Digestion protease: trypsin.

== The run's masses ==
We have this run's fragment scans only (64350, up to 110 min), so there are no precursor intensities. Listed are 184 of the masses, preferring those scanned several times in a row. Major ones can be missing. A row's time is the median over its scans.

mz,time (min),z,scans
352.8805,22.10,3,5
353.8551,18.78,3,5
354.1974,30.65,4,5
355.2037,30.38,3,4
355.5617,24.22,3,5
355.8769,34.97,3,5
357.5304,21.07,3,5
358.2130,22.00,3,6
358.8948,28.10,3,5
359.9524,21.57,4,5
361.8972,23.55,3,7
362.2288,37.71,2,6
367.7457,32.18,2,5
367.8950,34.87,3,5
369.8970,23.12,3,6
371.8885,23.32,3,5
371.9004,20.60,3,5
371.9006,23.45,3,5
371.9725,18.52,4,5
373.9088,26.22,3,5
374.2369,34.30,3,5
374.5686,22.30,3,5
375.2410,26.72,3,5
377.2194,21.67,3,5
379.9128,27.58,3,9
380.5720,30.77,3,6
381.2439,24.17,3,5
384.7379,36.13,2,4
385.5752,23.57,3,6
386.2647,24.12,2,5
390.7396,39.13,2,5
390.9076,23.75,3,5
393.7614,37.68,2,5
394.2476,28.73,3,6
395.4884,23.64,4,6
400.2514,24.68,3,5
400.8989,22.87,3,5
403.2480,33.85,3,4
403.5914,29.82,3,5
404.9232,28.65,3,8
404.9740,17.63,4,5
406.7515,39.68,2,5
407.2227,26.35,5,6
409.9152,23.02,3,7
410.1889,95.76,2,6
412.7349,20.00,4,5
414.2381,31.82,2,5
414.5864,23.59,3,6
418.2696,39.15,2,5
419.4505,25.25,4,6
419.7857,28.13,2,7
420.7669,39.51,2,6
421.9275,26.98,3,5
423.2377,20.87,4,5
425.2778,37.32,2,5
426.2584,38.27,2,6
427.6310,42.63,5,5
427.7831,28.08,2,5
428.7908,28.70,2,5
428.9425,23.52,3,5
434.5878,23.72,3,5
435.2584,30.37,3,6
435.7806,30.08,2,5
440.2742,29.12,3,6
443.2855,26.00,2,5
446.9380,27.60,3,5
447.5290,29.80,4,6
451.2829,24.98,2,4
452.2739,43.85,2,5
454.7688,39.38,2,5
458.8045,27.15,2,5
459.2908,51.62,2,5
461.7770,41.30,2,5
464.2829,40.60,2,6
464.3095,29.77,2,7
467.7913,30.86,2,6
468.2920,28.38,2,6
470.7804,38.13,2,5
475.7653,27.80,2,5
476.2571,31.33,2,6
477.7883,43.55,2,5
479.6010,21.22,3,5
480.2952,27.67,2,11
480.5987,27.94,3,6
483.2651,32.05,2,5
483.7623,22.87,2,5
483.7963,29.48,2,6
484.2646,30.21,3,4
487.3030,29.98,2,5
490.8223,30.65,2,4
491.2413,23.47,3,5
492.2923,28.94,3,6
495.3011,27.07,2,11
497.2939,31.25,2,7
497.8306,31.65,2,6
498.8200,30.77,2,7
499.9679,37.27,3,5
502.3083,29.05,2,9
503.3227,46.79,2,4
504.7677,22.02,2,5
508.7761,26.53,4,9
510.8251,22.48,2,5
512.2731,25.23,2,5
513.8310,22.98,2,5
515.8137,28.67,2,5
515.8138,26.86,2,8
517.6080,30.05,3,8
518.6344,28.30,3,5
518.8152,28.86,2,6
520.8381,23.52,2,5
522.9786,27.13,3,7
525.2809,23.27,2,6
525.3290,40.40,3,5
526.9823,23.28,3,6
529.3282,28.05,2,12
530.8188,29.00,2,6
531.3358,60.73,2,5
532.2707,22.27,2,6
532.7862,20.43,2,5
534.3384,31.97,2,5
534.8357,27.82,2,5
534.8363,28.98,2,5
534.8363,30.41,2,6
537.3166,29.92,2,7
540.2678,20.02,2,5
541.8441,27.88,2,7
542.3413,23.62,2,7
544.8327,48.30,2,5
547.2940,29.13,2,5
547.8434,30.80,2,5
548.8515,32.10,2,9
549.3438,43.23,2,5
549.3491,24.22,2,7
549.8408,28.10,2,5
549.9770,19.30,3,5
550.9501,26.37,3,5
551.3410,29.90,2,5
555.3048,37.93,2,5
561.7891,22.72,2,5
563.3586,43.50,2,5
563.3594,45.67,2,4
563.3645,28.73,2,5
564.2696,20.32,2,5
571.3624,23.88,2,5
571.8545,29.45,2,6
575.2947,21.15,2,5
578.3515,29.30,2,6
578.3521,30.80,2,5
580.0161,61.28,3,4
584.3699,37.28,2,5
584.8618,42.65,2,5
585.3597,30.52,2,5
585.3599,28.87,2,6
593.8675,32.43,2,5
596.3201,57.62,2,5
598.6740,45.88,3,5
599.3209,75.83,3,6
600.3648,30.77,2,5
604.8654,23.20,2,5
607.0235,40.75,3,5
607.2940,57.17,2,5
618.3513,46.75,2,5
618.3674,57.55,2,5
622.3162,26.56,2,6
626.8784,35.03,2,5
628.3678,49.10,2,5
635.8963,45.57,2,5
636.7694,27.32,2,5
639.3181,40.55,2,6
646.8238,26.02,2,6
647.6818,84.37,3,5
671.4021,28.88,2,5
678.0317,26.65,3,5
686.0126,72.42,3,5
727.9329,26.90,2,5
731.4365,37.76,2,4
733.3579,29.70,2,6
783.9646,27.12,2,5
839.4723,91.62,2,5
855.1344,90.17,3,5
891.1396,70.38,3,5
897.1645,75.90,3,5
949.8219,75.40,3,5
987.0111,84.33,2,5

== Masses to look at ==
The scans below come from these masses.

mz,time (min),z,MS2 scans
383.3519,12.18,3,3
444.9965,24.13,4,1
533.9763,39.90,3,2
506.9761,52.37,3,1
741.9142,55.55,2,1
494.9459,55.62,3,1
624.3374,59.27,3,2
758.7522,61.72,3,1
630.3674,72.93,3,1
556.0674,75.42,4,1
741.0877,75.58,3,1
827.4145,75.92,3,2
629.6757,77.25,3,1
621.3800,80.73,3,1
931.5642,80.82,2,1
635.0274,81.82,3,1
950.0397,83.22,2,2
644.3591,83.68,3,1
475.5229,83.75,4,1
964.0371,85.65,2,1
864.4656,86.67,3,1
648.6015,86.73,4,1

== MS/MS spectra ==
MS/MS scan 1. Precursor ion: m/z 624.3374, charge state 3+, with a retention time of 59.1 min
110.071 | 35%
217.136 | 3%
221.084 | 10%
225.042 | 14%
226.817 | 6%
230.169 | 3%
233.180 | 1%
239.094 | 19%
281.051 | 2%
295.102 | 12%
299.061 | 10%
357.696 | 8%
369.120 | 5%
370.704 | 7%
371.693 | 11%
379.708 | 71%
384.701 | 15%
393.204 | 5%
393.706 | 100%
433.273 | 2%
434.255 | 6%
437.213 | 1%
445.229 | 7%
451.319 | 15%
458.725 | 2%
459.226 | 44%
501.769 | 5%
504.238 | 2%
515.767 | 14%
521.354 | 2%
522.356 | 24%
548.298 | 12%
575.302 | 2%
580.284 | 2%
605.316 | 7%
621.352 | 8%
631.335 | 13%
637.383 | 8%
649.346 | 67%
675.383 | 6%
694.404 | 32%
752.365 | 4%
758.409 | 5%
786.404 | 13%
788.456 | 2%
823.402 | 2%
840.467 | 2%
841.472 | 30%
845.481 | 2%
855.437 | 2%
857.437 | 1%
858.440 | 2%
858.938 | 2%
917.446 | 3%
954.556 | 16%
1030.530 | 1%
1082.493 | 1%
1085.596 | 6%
Call: [TMTpro]-ENTHMLFGDAK[TMTpro] (99%)
Interpreted peaks: 451.32 is y1 +K[TMTpro], 522.36 is y2 +A, 637.38 is y3 +D, 694.40 is y4 +G, 841.47 is y5 +F, 954.56 is y6 +L, 1085.60 is y7 +M, 434.26 is b1 +[TMTpro]-E, 548.30 is b2 +N, 649.35 is b3 +T, 786.40 is b4 +H, 393.71 is b4(2+), 917.45 is b5 +M, 459.23 is b5(2+), 1030.53 is b6 +L, 515.77 is b6(2+), 631.34 is b3-H2O, 384.70 is b4-H2O(2+), 621.35 is a3, 758.41 is a4, 110.07 is Imm-H

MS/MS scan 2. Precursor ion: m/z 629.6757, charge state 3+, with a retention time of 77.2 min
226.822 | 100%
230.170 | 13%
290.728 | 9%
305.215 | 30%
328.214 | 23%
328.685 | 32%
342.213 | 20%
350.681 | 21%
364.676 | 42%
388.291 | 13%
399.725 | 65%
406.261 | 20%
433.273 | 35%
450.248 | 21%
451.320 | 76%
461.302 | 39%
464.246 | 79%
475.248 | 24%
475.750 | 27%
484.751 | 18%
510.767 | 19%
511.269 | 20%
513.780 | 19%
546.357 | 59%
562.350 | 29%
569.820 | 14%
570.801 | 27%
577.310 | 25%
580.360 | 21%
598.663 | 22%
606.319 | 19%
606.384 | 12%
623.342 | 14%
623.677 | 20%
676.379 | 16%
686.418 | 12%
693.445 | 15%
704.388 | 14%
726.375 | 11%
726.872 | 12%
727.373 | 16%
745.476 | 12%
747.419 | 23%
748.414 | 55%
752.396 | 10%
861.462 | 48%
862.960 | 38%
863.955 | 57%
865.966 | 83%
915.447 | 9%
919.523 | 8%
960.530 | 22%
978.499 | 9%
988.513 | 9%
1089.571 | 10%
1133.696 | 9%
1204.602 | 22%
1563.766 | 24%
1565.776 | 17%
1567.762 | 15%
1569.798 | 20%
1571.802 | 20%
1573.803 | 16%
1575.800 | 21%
Call: [TMTpro]-QLHDEVNAVASMLR (99%)
Interpreted peaks: 577.31 is y5, 676.38 is y6 +V, 747.42 is y7 +A, 861.46 is y8 +N, 960.53 is y9 +V, 1089.57 is y10 +E, 1204.60 is y11 +D, 433.27 is b1 +[TMTpro]-Q, 546.36 is b2 +L, 342.21 is b3(2+) +H, 399.73 is b4(2+) +D, 464.25 is b5(2+) +E, 513.78 is b6(2+) +V, 570.80 is b7(2+) +N, 606.32 is b8(2+) +A, 726.38 is b11-NH3(2+), 305.22 is cleaved tag, 726.87 is b11-NH3(2+) M+1, 727.37 is b11-NH3(2+) M+2

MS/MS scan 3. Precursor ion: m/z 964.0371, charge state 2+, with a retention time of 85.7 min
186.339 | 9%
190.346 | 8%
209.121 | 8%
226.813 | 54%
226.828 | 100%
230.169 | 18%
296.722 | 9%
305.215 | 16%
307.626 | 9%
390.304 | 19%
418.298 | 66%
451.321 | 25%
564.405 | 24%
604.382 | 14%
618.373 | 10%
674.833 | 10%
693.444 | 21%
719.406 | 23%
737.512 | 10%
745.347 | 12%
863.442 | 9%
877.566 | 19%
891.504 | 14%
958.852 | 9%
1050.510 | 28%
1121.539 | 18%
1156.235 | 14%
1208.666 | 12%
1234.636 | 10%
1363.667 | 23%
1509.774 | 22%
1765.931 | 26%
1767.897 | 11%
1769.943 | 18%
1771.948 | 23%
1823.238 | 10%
Call: [TMTpro]-IWDS[Formyl]TDALELK[TMTpro] (50%) or [TMTpro]-IWDST[Formyl]DALELK[TMTpro] (35%)
The doubt is over which residue is modified.
Interpreted peaks for the leading candidate: 451.32 is y1 +K[TMTpro], 564.41 is y2 +L, 693.44 is y3 +E, 877.57 is y5 +AL, 1208.67 is y8 +S[Formyl]TD, 1509.77 is y10 +WD, 418.30 is b1 +[TMTpro]-I, 604.38 is b2 +W, 719.41 is b3 +D, 1050.51 is b6 +S[Formyl]TD, 1121.54 is b7 +A, 1234.64 is b8 +L, 1363.67 is b9 +E, 390.30 is a1, 305.22 is cleaved tag

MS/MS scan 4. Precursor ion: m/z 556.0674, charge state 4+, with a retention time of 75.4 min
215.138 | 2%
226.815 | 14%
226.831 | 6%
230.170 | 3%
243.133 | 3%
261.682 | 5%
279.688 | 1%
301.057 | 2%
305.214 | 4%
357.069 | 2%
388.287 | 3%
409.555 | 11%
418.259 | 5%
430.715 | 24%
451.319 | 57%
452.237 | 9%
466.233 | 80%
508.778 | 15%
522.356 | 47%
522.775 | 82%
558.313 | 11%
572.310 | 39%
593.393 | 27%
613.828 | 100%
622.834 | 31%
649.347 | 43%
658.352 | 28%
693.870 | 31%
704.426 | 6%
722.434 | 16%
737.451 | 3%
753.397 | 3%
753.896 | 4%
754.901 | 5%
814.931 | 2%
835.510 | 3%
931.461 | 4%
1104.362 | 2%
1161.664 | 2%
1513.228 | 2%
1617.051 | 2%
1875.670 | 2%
Call: [TMTpro]-TMHEGALVTAAIEAAK[TMTpro] (99%)
Interpreted peaks: 451.32 is y1 +K[TMTpro], 522.36 is y2 +A, 261.68 is y2(2+), 593.39 is y3 +A, 722.43 is y4 +E, 835.51 is y5 +I, 418.26 is y5(2+), 430.72 is b5(2+), 931.46 is b6 +A, 466.23 is b6(2+), 522.78 is b7(2+) +L, 572.31 is b8(2+) +V, 622.83 is b9(2+) +T, 658.35 is b10(2+) +A, 693.87 is b11(2+) +A, 814.93 is b13(2+) +IE, 704.43 is y4-H2O, 613.83 is b9-H2O(2+), 649.35 is b10-H2O(2+), 215.14 is int IE-CO, 243.13 is int IE, 305.21 is cleaved tag

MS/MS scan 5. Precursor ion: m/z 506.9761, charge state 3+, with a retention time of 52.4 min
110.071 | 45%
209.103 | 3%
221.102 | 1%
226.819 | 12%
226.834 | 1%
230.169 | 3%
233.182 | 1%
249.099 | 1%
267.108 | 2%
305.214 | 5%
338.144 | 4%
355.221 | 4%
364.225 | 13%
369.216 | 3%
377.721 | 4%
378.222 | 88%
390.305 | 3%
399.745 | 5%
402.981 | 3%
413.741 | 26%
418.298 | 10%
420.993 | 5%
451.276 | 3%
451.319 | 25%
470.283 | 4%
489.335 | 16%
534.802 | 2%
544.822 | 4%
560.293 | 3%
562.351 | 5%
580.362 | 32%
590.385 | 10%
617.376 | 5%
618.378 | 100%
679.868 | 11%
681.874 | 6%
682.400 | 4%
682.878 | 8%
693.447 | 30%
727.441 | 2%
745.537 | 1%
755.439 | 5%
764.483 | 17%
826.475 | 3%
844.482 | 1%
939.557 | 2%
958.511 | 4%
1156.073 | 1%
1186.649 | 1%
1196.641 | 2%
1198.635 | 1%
Call: [TMTpro]-LAEHALEK[TMTpro] (99%)
Interpreted peaks: 451.32 is y1 +K[TMTpro], 580.36 is y2 +E, 693.45 is y3 +L, 764.48 is y4 +A, 451.28 is y5(2+) +H, 418.30 is b1 +[TMTpro]-L, 489.34 is b2 +A, 618.38 is b3 +E, 755.44 is b4 +H, 378.22 is b4(2+), 826.48 is b5 +A, 413.74 is b5(2+), 939.56 is b6 +L, 470.28 is b6(2+), 534.80 is b7(2+) +E, 562.35 is y2-H2O, 369.22 is b4-H2O(2+), 390.31 is a1, 590.39 is a3, 727.44 is a4, 209.10 is int HA, 249.10 is int EH-H2O, 267.11 is int EH, 338.14 is int AEH, 110.07 is Imm-H, 305.21 is cleaved tag

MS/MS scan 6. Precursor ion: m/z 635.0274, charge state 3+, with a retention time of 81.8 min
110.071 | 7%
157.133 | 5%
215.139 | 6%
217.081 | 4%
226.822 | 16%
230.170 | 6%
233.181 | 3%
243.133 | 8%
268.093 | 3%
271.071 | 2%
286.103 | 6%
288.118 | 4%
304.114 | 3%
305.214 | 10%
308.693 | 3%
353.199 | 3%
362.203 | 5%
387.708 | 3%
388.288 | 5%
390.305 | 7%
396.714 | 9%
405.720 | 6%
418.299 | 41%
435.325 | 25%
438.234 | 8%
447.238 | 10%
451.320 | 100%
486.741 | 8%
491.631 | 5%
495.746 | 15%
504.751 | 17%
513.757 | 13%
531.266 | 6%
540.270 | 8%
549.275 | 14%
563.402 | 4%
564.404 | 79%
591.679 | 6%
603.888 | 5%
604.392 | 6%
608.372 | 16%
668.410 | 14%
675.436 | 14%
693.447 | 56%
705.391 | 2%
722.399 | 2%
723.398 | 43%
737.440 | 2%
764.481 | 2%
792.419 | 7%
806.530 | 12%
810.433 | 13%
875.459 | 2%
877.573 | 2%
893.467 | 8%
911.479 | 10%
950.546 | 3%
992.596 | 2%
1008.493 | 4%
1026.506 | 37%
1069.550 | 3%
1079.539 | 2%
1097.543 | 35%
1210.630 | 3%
Call: [TMTpro]-IW[Trp->Kynurenin]DSTDALELK[TMTpro] (90%)
Interpreted peaks: 451.32 is y1 +K[TMTpro], 564.40 is y2 +L, 693.45 is y3 +E, 806.53 is y4 +L, 877.57 is y5 +A, 992.60 is y6 +D, 418.30 is b1 +[TMTpro]-I, 608.37 is b2 +W[Trp->Kynurenin], 723.40 is b3 +D, 810.43 is b4 +S, 911.48 is b5 +T, 1026.51 is b6 +D, 1097.54 is b7 +A, 1210.63 is b8 +L, 675.44 is y3-H2O, 705.39 is b3-H2O, 792.42 is b4-H2O, 893.47 is b5-H2O, 1008.49 is b6-H2O, 1079.54 is b7-H2O, 390.31 is a1, 1069.55 is a7, 215.14 is int LE-CO, 217.08 is int TD, 243.13 is int LE, 286.10 is int DST-H2O, 288.12 is int TDA, 304.11 is int DST, 305.21 is cleaved tag

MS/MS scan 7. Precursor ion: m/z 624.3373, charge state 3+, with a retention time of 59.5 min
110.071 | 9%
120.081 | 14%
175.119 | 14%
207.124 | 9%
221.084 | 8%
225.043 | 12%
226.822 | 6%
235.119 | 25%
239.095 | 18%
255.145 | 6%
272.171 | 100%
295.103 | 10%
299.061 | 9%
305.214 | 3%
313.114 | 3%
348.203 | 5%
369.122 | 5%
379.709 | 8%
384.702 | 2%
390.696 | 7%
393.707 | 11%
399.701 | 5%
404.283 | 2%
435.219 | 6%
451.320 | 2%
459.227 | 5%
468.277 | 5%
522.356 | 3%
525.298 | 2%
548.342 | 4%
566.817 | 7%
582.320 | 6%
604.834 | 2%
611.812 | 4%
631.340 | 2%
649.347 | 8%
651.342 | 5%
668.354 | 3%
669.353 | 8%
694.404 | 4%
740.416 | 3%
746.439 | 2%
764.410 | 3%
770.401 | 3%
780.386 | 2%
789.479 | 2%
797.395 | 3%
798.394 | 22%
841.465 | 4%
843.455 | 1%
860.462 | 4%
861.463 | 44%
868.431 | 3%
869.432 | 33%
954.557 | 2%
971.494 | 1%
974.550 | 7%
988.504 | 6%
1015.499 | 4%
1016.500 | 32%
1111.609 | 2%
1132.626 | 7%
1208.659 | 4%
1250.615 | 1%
Same precursor as scan 1 and at about the same time. Recurring here: scan 1's b3, b4(2+), b5(2+), y1, y2, y4 and y6.
Call: [TMTpro]-ENTHMLFGDAK[TMTpro] (90%)
Interpreted peaks: 451.32 is y1 +K[TMTpro], 522.36 is y2 +A, 694.40 is y4 +GD, 954.56 is y6 +LF, 649.35 is b3 +[TMTpro]-ENT, 393.71 is b4(2+) +H, 459.23 is b5(2+) +M, 631.34 is b3-H2O, 384.70 is b4-H2O(2+), 110.07 is Imm-H, 120.08 is Imm-F, 305.21 is cleaved tag

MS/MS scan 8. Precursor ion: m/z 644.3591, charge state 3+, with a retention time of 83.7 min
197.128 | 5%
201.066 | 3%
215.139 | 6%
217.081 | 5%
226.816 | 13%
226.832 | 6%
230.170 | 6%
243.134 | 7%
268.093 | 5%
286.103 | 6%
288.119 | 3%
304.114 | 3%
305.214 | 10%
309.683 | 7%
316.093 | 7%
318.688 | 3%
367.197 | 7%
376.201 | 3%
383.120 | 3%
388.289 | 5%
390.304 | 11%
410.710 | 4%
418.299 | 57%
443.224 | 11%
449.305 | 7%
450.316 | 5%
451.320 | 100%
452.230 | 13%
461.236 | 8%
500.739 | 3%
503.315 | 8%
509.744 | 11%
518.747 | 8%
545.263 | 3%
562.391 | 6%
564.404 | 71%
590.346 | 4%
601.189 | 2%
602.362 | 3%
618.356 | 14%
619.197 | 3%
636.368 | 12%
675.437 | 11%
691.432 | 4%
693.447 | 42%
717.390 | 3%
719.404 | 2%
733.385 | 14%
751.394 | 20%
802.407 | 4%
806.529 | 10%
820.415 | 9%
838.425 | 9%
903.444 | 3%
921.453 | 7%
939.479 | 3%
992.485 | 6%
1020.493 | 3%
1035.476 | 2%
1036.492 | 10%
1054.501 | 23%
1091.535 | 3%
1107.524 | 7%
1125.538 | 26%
Compared with scan 6, the neutral mass is about 28.00 Da heavier. The peaks in common include that scan's b1, y1, y2, y3 and y4. Moved by the same mass: scan 6's b2 to 636.37, b3 to 751.39, b4 to 838.43, b5 to 939.48, b6 to 1054.50.
Call: [TMTpro]-IW[Dioxidation]DSTDALELK[TMTpro] (90%)
Interpreted peaks: 451.32 is y1 +K[TMTpro], 564.40 is y2 +L, 693.45 is y3 +E, 806.53 is y4 +L, 418.30 is b1 +[TMTpro]-I, 636.37 is b2 +W[Dioxidation], 751.39 is b3 +D, 838.43 is b4 +S, 939.48 is b5 +T, 1054.50 is b6 +D, 1125.54 is b7 +A, 675.44 is y3-H2O, 618.36 is b2-H2O, 733.39 is b3-H2O, 820.42 is b4-H2O, 1036.49 is b6-H2O, 1107.52 is b7-H2O, 390.30 is a1, 215.14 is int LE-CO, 217.08 is int TD, 243.13 is int LE, 286.10 is int DST-H2O, 288.12 is int TDA, 304.11 is int DST, 305.21 is cleaved tag

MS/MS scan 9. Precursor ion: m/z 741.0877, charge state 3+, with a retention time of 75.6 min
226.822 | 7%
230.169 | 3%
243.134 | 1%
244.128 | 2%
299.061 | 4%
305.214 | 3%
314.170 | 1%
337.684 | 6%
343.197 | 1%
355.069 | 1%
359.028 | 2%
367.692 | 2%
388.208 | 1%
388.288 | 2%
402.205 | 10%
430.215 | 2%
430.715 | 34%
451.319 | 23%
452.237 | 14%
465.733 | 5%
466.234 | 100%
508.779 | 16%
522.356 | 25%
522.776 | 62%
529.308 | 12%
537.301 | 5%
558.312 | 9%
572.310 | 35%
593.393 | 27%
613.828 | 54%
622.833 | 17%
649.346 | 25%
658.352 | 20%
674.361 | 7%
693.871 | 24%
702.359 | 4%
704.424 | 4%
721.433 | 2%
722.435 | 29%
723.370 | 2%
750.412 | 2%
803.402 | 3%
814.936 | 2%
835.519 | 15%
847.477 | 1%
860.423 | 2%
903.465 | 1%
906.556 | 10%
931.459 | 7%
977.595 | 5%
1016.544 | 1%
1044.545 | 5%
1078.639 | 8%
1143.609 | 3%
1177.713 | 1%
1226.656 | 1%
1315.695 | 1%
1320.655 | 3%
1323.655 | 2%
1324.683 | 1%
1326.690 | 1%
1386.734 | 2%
The same neutral mass as scan 4, at another charge and at about the same time. The peaks in common include scan 4's b10(2+), b11(2+), b13(2+), y1, y2, y3, y4 and y5.
Call: [TMTpro]-TMHEGALVTAAIEAAK[TMTpro] (99%)
Interpreted peaks: 451.32 is y1 +K[TMTpro], 522.36 is y2 +A, 593.39 is y3 +A, 722.44 is y4 +E, 835.52 is y5 +I, 906.56 is y6 +A, 977.60 is y7 +A, 1078.64 is y8 +T, 1177.71 is y9 +V, 537.30 is b2 +[TMTpro]-TM, 674.36 is b3 +H, 337.68 is b3(2+), 803.40 is b4 +E, 402.21 is b4(2+), 860.42 is b5 +G, 430.72 is b5(2+), 931.46 is b6 +A, 466.23 is b6(2+), 1044.55 is b7 +L, 522.78 is b7(2+), 1143.61 is b8 +V, 572.31 is b8(2+), 622.83 is b9(2+) +T, 1315.70 is b10 +A, 658.35 is b10(2+), 1386.73 is b11 +A, 693.87 is b11(2+), 750.41 is b12(2+) +I, 814.94 is b13(2+) +E, 704.42 is y4-H2O, 1226.66 is b9-H2O, 613.83 is b9-H2O(2+), 649.35 is b10-H2O(2+), 903.47 is a6, 1016.54 is a7, 243.13 is int IE, 244.13 is int TAA, 314.17 is int AIE, 343.20 is int VTAA, 305.21 is cleaved tag

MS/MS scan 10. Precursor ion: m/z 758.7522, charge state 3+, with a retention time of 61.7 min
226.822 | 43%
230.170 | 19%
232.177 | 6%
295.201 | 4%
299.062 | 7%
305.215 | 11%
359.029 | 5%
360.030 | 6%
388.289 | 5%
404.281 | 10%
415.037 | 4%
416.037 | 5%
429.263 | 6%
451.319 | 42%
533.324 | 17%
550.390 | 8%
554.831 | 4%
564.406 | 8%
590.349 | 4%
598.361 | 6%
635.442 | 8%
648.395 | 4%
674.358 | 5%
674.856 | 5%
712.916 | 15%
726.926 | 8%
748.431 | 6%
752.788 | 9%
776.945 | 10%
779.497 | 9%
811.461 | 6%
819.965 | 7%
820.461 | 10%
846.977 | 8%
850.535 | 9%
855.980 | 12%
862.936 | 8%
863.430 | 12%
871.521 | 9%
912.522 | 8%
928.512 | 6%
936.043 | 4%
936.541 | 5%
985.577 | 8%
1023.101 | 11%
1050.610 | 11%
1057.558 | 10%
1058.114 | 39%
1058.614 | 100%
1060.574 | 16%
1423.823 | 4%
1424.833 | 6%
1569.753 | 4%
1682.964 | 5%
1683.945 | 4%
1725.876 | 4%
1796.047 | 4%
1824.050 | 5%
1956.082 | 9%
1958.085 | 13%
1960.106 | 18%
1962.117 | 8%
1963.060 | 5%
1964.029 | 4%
Call: [TMTpro]-DTSRPIQMNVYDVK[TMTpro] (30%)
Interpreted peaks: 451.32 is y1 +K[TMTpro], 550.39 is y2 +V, 674.36 is b9(2+), 862.94 is b12(2+) +VYD, 648.40 is y3-NH3, 811.46 is y4-NH3, 305.22 is cleaved tag, 674.86 is b9(2+) M+1
Likely interfering peptide: [TMTpro]-VEPARPVAAVEAGSALK[TMTpro] (3+), giving 533.32 is b2, 564.41 is y2, 635.44 is y3, 779.50 is y5, 850.54 is y6, 1423.82 is b11

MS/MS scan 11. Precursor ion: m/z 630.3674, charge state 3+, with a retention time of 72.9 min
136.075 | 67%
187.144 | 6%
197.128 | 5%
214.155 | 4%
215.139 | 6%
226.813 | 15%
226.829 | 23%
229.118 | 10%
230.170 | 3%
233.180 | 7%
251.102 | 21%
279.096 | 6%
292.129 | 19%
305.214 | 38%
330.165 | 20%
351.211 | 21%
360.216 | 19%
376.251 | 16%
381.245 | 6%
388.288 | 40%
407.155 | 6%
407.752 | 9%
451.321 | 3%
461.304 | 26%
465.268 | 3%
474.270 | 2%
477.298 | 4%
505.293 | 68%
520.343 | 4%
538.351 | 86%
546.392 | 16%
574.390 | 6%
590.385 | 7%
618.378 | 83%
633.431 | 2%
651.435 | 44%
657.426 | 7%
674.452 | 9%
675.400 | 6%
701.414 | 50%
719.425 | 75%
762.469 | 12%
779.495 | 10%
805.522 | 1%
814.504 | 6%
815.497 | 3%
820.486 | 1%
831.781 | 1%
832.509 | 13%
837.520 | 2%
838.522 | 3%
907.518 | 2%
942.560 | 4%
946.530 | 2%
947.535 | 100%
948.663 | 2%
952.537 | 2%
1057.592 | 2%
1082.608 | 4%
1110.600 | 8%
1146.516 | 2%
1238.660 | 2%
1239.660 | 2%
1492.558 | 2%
Call: [TMTpro]-AEITLDYQLK[TMTpro]S (99%)
Interpreted peaks: 538.35 is y2 +K[TMTpro]S, 651.44 is y3 +L, 779.50 is y4 +Q, 942.56 is y5 +Y, 1057.59 is y6 +D, 376.25 is b1 +[TMTpro]-A, 505.29 is b2 +E, 618.38 is b3 +I, 719.43 is b4 +T, 832.51 is b5 +L, 947.54 is b6 +D, 1110.60 is b7 +Y, 1238.66 is b8 +Q, 520.34 is y2-H2O, 633.43 is y3-H2O, 762.47 is y4-NH3, 381.25 is y4-H2O(2+), 701.41 is b4-H2O, 814.50 is b5-H2O, 477.30 is a2, 590.39 is a3, 1082.61 is a7, 187.14 is int IT-CO, 197.13 is int IT-H2O, 215.14 is int IT, 229.12 is int LD, 251.10 is int DY-CO, 279.10 is int DY, 292.13 is int YQ, 330.17 is int TLD, 407.16 is int DYQ, 546.39 is int LK[TMTpro], 674.45 is int QLK[TMTpro], 837.52 is int YQLK[TMTpro], 136.08 is Imm-Y, 305.21 is cleaved tag, 1239.66 is b8 M+1

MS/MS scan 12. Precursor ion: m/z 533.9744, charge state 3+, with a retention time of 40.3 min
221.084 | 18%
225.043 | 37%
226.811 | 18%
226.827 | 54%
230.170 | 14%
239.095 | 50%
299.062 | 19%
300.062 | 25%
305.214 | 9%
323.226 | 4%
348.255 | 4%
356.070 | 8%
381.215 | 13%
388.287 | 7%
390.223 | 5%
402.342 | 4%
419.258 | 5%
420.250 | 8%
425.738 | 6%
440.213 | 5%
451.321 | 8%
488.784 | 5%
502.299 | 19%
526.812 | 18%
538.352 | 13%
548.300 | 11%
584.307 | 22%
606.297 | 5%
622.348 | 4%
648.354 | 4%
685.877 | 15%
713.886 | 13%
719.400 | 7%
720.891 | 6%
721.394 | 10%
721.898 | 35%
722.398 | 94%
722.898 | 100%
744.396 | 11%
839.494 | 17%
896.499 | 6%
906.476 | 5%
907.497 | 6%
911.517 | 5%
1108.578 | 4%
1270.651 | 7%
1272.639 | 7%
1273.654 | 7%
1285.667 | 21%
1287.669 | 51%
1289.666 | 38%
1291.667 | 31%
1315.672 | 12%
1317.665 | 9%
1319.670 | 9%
Call: [TMTpro]-NEGRPGFSK[TMTpro] (90%)
Interpreted peaks: 451.32 is y1 +K[TMTpro], 538.35 is y2 +S, 839.49 is y5 +PGF, 420.25 is y5(2+), 526.81 is y7(2+) +GR, 419.26 is b1 +[TMTpro]-N, 548.30 is b2 +E, 381.22 is b4(2+) +GR, 744.40 is b4-NH3, 305.21 is cleaved tag

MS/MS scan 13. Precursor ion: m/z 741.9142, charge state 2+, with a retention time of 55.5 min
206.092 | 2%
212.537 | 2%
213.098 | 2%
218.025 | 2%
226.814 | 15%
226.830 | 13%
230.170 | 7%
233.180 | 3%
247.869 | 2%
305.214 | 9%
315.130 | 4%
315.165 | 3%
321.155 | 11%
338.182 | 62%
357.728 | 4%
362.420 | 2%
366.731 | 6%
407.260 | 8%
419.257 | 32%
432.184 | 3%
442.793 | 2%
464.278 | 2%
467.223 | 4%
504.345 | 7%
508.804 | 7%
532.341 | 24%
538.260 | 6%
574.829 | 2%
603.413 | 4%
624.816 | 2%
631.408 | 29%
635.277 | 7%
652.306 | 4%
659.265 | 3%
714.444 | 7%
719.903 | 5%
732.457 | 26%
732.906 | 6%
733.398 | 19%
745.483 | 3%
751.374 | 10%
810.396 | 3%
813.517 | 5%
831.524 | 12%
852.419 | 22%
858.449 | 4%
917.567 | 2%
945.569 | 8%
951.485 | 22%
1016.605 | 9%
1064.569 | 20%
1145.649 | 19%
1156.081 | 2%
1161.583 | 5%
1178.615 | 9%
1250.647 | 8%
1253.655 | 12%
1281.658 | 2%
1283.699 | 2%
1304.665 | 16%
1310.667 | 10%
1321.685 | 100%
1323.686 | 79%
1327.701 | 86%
Call: [TMTpro]-NLVTVNAEYR (99%)
Interpreted peaks: 338.18 is y2 +YR, 467.22 is y3 +E, 538.26 is y4 +A, 652.31 is y5 +N, 751.37 is y6 +V, 852.42 is y7 +T, 951.49 is y8 +V, 1064.57 is y9 +L, 419.26 is b1 +[TMTpro]-N, 532.34 is b2 +L, 631.41 is b3 +V, 732.46 is b4 +T, 831.52 is b5 +V, 945.57 is b6 +N, 1016.61 is b7 +A, 1145.65 is b8 +E, 321.16 is y2-NH3, 635.28 is y5-NH3, 714.44 is b4-H2O, 813.52 is b5-H2O, 504.35 is a2, 603.41 is a3, 917.57 is a6, 732.91 is prec-H2O(2+), 733.40 is prec-NH3(2+), 315.13 is int NAE, 315.17 is int TVN, 305.21 is cleaved tag

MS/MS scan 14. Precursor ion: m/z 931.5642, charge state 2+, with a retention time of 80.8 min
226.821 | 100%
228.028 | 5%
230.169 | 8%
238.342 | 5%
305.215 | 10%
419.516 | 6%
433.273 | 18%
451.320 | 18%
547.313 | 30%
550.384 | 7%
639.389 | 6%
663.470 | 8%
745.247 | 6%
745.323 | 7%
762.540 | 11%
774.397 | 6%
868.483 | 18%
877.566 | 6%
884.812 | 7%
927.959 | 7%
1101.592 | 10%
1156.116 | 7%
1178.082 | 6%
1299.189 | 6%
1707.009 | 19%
Call: [TMTpro]-QNPEVLDVLVK[TMTpro] (99%)
Interpreted peaks: 451.32 is y1 +K[TMTpro], 550.38 is y2 +V, 663.47 is y3 +L, 762.54 is y4 +V, 877.57 is y5 +D, 433.27 is b1 +[TMTpro]-Q, 547.31 is b2 +N, 305.22 is cleaved tag

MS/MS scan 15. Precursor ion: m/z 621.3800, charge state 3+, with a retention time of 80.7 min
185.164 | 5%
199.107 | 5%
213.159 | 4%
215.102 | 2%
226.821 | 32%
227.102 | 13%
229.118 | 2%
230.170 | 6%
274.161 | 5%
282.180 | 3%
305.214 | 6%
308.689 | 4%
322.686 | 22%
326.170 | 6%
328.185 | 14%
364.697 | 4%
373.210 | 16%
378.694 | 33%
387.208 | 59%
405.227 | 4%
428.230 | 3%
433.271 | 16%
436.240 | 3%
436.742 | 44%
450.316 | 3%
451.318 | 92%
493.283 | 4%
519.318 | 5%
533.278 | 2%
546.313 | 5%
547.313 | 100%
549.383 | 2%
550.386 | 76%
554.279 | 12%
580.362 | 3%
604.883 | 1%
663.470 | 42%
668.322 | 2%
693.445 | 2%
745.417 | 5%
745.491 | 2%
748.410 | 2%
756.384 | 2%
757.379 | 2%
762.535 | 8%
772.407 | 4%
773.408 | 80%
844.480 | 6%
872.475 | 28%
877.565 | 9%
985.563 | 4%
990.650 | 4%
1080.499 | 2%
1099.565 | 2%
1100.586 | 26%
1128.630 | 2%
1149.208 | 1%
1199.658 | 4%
Same neutral mass as scan 14, in a different charge state and at about the same time. Recurring here: scan 14's b1, b2, y1, y2, y3, y4 and y5.
Call: [TMTpro]-QNPEVLDVLVK[TMTpro] (99%)
Interpreted peaks: 451.32 is y1 +K[TMTpro], 550.39 is y2 +V, 663.47 is y3 +L, 762.54 is y4 +V, 877.57 is y5 +D, 990.65 is y6 +L, 433.27 is b1 +[TMTpro]-Q, 547.31 is b2 +N, 773.41 is b4 +PE, 872.48 is b5 +V, 985.56 is b6 +L, 1100.59 is b7 +D, 1199.66 is b8 +V, 756.38 is b4-NH3, 519.32 is a2, 745.42 is a4, 844.48 is a5, 185.16 is int VL-CO, 199.11 is int PE-CO, 213.16 is int VL, 215.10 is int DV, 227.10 is int PE, 229.12 is int EV, 326.17 is int PEV, 328.19 is int VLD, 554.28 is int PEVLD, 305.21 is cleaved tag

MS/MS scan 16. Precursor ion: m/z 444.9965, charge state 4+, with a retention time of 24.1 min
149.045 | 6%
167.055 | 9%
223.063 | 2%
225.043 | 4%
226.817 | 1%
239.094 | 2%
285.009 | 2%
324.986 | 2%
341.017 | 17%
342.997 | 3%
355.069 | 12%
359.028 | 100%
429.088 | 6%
Call: unidentified

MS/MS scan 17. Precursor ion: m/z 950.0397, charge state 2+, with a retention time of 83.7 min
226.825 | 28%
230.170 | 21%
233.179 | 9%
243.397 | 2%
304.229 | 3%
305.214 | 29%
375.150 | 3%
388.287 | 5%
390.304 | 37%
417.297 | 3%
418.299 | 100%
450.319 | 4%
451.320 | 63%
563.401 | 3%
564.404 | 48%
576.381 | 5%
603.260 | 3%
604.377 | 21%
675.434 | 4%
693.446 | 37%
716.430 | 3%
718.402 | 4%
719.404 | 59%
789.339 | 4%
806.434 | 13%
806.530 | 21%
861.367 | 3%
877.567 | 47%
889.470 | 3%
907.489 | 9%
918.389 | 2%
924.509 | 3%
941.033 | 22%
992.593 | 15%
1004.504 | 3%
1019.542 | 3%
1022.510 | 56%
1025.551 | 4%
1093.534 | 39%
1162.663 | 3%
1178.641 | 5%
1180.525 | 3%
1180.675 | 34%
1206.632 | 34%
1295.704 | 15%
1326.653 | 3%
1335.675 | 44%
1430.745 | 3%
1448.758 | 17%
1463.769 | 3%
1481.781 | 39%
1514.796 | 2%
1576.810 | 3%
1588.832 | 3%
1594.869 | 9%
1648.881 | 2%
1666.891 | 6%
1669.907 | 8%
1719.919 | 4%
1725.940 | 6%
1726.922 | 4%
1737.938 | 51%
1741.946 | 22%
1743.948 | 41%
Compared with scan 6, the neutral mass is about 4.00 Da lighter. The peaks in common include that scan's b1, y1, y2, y3, y4, y5 and y6. Shifted by that mass: scan 6's b2 to 604.38, b3 to 719.40, b4 to 806.43, b5 to 907.49, b6 to 1022.51.
Call: [TMTpro]-IWDSTDALELK[TMTpro] (99%)
Interpreted peaks: 451.32 is y1 +K[TMTpro], 564.40 is y2 +L, 693.45 is y3 +E, 806.53 is y4 +L, 877.57 is y5 +A, 992.59 is y6 +D, 1180.68 is y8 +ST, 1295.70 is y9 +D, 1481.78 is y10 +W, 418.30 is b1 +[TMTpro]-I, 604.38 is b2 +W, 719.40 is b3 +D, 806.43 is b4 +S, 907.49 is b5 +T, 1022.51 is b6 +D, 1206.63 is b8 +AL, 1335.68 is b9 +E, 1448.76 is b10 +L, 675.43 is y3-H2O, 1162.66 is y8-H2O, 1463.77 is y10-H2O, 889.47 is b5-H2O, 1004.50 is b6-H2O, 1430.75 is b10-H2O, 390.30 is a1, 576.38 is a2, 1178.64 is a8, 941.03 is prec-H2O(2+), 375.15 is int STDA, 305.21 is cleaved tag

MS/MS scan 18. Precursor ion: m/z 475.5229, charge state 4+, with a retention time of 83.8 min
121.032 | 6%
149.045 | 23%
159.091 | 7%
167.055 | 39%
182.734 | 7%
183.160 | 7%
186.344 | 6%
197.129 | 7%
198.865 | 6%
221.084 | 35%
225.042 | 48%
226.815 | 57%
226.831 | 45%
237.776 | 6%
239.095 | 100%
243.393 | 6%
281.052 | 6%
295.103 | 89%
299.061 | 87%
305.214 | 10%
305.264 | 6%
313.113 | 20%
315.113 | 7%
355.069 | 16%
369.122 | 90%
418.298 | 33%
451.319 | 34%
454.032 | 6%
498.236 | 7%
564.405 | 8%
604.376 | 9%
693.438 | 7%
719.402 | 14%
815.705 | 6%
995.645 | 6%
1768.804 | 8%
Same neutral mass as scan 17, in a different charge state and at about the same time. The peaks in common include scan 17's b1, b2, b3, y1, y2 and y3.
Call: [TMTpro]-IWDSTDALELK[TMTpro] (90%)
Interpreted peaks: 451.32 is y1 +K[TMTpro], 564.41 is y2 +L, 693.44 is y3 +E, 418.30 is b1 +[TMTpro]-I, 604.38 is b2 +W, 719.40 is b3 +D, 159.09 is Imm-W, 305.21 is cleaved tag

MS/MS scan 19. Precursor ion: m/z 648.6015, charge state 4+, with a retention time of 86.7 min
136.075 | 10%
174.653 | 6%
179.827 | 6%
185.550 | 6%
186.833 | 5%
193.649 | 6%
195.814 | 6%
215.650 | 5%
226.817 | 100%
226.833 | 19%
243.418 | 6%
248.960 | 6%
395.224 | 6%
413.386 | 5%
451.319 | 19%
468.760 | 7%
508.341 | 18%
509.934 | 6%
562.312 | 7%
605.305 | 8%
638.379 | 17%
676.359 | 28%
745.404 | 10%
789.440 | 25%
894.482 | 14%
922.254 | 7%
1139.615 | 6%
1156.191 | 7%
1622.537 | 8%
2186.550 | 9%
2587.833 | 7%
Call: [TMTpro]-AGENIFADSLLVYPDSSGK[TMTpro] (90%)
Interpreted peaks: 451.32 is y1 +K[TMTpro], 508.34 is y2 +G, 894.48 is y6, 562.31 is b3 +[TMTpro]-AGE, 676.36 is b4 +N, 789.44 is b5 +I, 136.08 is Imm-Y

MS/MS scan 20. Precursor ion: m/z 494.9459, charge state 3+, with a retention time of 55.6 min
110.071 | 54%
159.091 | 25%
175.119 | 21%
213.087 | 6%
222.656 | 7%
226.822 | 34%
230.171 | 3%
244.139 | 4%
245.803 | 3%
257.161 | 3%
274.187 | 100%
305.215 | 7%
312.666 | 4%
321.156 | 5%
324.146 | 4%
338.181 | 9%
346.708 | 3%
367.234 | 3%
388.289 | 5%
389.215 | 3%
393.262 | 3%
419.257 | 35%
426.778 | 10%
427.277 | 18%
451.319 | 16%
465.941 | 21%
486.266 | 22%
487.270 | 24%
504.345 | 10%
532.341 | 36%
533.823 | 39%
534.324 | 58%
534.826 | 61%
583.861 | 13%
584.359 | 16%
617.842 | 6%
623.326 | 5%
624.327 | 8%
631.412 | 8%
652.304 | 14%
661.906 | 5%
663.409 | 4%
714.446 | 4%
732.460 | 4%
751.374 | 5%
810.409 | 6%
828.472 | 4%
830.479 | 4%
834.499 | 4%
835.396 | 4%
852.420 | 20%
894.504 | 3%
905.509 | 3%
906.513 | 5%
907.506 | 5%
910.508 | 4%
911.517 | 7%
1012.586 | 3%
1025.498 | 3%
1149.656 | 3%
Same neutral mass as scan 13, in a different charge state and at about the same time. Shared peaks include that scan's b1, b2, b3, b4, y2, y5, y6 and y7.
Call: [TMTpro]-NLVTVNAEYR (99%)
Interpreted peaks: 175.12 is y1 +R, 338.18 is y2 +Y, 652.30 is y5 +NAE, 751.37 is y6 +V, 852.42 is y7 +T, 419.26 is b1 +[TMTpro]-N, 532.34 is b2 +L, 631.41 is b3 +V, 732.46 is b4 +T, 321.16 is y2-NH3, 835.40 is y7-NH3, 714.45 is b4-H2O, 504.35 is a2, 305.22 is cleaved tag

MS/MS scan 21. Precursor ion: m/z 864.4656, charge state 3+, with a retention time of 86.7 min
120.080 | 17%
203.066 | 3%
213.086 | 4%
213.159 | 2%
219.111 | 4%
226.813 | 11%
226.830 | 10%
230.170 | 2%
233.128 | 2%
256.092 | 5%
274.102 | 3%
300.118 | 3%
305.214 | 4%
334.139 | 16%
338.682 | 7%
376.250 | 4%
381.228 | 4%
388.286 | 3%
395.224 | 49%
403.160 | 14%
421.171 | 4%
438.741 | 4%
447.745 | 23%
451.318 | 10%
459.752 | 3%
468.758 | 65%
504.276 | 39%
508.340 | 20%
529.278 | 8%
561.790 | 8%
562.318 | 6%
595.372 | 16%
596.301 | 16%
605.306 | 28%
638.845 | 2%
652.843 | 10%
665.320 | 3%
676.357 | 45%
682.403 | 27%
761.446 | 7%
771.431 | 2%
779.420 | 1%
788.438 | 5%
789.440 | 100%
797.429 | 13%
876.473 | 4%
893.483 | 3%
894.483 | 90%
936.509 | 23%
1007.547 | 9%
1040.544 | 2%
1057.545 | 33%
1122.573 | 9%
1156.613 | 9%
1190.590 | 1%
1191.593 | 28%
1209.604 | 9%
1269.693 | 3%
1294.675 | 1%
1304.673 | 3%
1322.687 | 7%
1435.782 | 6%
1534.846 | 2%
The same neutral mass as scan 19, at another charge and at about the same time. The peaks in common include that scan's b3, b4, b5, y1, y2 and y6.
Call: [TMTpro]-AGENIFADSLLVYPDSSGK[TMTpro] (99%)
Interpreted peaks: 451.32 is y1 +K[TMTpro], 508.34 is y2 +G, 595.37 is y3 +S, 682.40 is y4 +S, 797.43 is y5 +D, 894.48 is y6 +P, 447.75 is y6(2+), 1057.55 is y7 +Y, 529.28 is y7(2+), 1156.61 is y8 +V, 1269.69 is y9 +L, 376.25 is b1 +[TMTpro]-A, 562.32 is b3 +GE, 676.36 is b4 +N, 789.44 is b5 +I, 936.51 is b6 +F, 1007.55 is b7 +A, 1122.57 is b8 +D, 1209.60 is b9 +S, 1322.69 is b10 +L, 1435.78 is b11 +L, 1534.85 is b12 +V, 779.42 is y5-H2O, 876.47 is y6-H2O, 438.74 is y6-H2O(2+), 771.43 is b5-H2O, 1191.59 is b9-H2O, 1304.67 is b10-H2O, 761.45 is a5, 203.07 is int DS, 213.09 is int PD, 213.16 is int LV, 219.11 is int FA, 256.09 is int ADS-H2O, 274.10 is int ADS, 300.12 is int PDS, 334.14 is int FAD, 421.17 is int FADS, 120.08 is Imm-F, 305.21 is cleaved tag

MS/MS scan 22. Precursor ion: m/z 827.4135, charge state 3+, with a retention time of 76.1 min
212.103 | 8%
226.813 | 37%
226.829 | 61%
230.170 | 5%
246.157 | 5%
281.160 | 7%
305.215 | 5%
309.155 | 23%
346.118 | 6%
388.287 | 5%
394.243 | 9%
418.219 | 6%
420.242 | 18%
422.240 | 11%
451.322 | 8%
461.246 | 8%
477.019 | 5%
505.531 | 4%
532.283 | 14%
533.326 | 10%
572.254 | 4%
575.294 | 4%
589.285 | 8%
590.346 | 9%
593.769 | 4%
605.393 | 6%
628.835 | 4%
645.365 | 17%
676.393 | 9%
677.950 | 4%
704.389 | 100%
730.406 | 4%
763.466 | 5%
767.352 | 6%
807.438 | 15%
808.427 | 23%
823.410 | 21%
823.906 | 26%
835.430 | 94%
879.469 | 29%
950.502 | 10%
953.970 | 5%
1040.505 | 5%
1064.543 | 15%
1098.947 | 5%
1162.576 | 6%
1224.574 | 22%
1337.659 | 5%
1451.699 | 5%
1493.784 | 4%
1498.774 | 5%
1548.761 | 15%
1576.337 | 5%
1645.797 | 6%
Call: [TMTpro]-DLGNMPPNIC[Carbamidomethyl]NAAYLASQAR (99%)
Interpreted peaks: 246.16 is y2 +AR, 461.25 is y4 +SQ, 532.28 is y5 +A, 645.37 is y6 +L, 808.43 is y7 +Y, 879.47 is y8 +A, 950.50 is y9 +A, 1064.54 is y10 +N, 1224.57 is y11 +C[Carbamidomethyl], 1337.66 is y12 +I, 1451.70 is y13 +N, 1548.76 is y14 +P, 1645.80 is y15 +P, 823.41 is y15(2+), 420.24 is b1 +[TMTpro]-D, 533.33 is b2 +L, 590.35 is b3 +G, 704.39 is b4 +N, 835.43 is b5 +M, 676.39 is a4, 807.44 is a5, 212.10 is int PN, 309.16 is int PPN, 346.12 is int C[Carbamidomethyl]NA, 422.24 is int PPNI, 305.22 is cleaved tag, 823.91 is y15(2+) M+1

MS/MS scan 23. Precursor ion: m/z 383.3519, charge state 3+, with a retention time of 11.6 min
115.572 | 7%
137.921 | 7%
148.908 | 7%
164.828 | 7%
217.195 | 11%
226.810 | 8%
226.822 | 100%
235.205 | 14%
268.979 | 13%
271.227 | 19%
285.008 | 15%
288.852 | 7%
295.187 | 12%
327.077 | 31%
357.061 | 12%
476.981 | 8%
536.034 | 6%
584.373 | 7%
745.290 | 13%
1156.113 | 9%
Call: unknown

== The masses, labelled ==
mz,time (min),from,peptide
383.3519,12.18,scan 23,unknown
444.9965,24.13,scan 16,unknown
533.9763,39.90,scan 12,[TMTpro]-NEGRPGFSK[TMTpro]
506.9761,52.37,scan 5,[TMTpro]-LAEHALEK[TMTpro]
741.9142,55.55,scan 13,[TMTpro]-NLVTVNAEYR
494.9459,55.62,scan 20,[TMTpro]-NLVTVNAEYR
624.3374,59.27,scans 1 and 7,[TMTpro]-ENTHMLFGDAK[TMTpro]
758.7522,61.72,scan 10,[TMTpro]-DTSRPIQMNVYDVK[TMTpro] (only a guess)
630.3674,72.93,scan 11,[TMTpro]-AEITLDYQLK[TMTpro]S
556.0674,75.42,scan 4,[TMTpro]-TMHEGALVTAAIEAAK[TMTpro]
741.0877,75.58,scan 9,[TMTpro]-TMHEGALVTAAIEAAK[TMTpro]
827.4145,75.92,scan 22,[TMTpro]-DLGNMPPNIC[Carbamidomethyl]NAAYLASQAR
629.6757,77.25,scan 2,[TMTpro]-QLHDEVNAVASMLR
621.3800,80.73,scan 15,[TMTpro]-QNPEVLDVLVK[TMTpro]
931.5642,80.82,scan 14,[TMTpro]-QNPEVLDVLVK[TMTpro]
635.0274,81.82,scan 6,[TMTpro]-IW[Trp->Kynurenin]DSTDALELK[TMTpro]
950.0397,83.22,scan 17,[TMTpro]-IWDSTDALELK[TMTpro]
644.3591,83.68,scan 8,[TMTpro]-IW[Dioxidation]DSTDALELK[TMTpro]
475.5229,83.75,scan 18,[TMTpro]-IWDSTDALELK[TMTpro]
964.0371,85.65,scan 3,[TMTpro]-IWDS[Formyl]TDALELK[TMTpro] (site uncertain)
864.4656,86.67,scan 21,[TMTpro]-AGENIFADSLLVYPDSSGK[TMTpro]
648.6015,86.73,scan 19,[TMTpro]-AGENIFADSLLVYPDSSGK[TMTpro]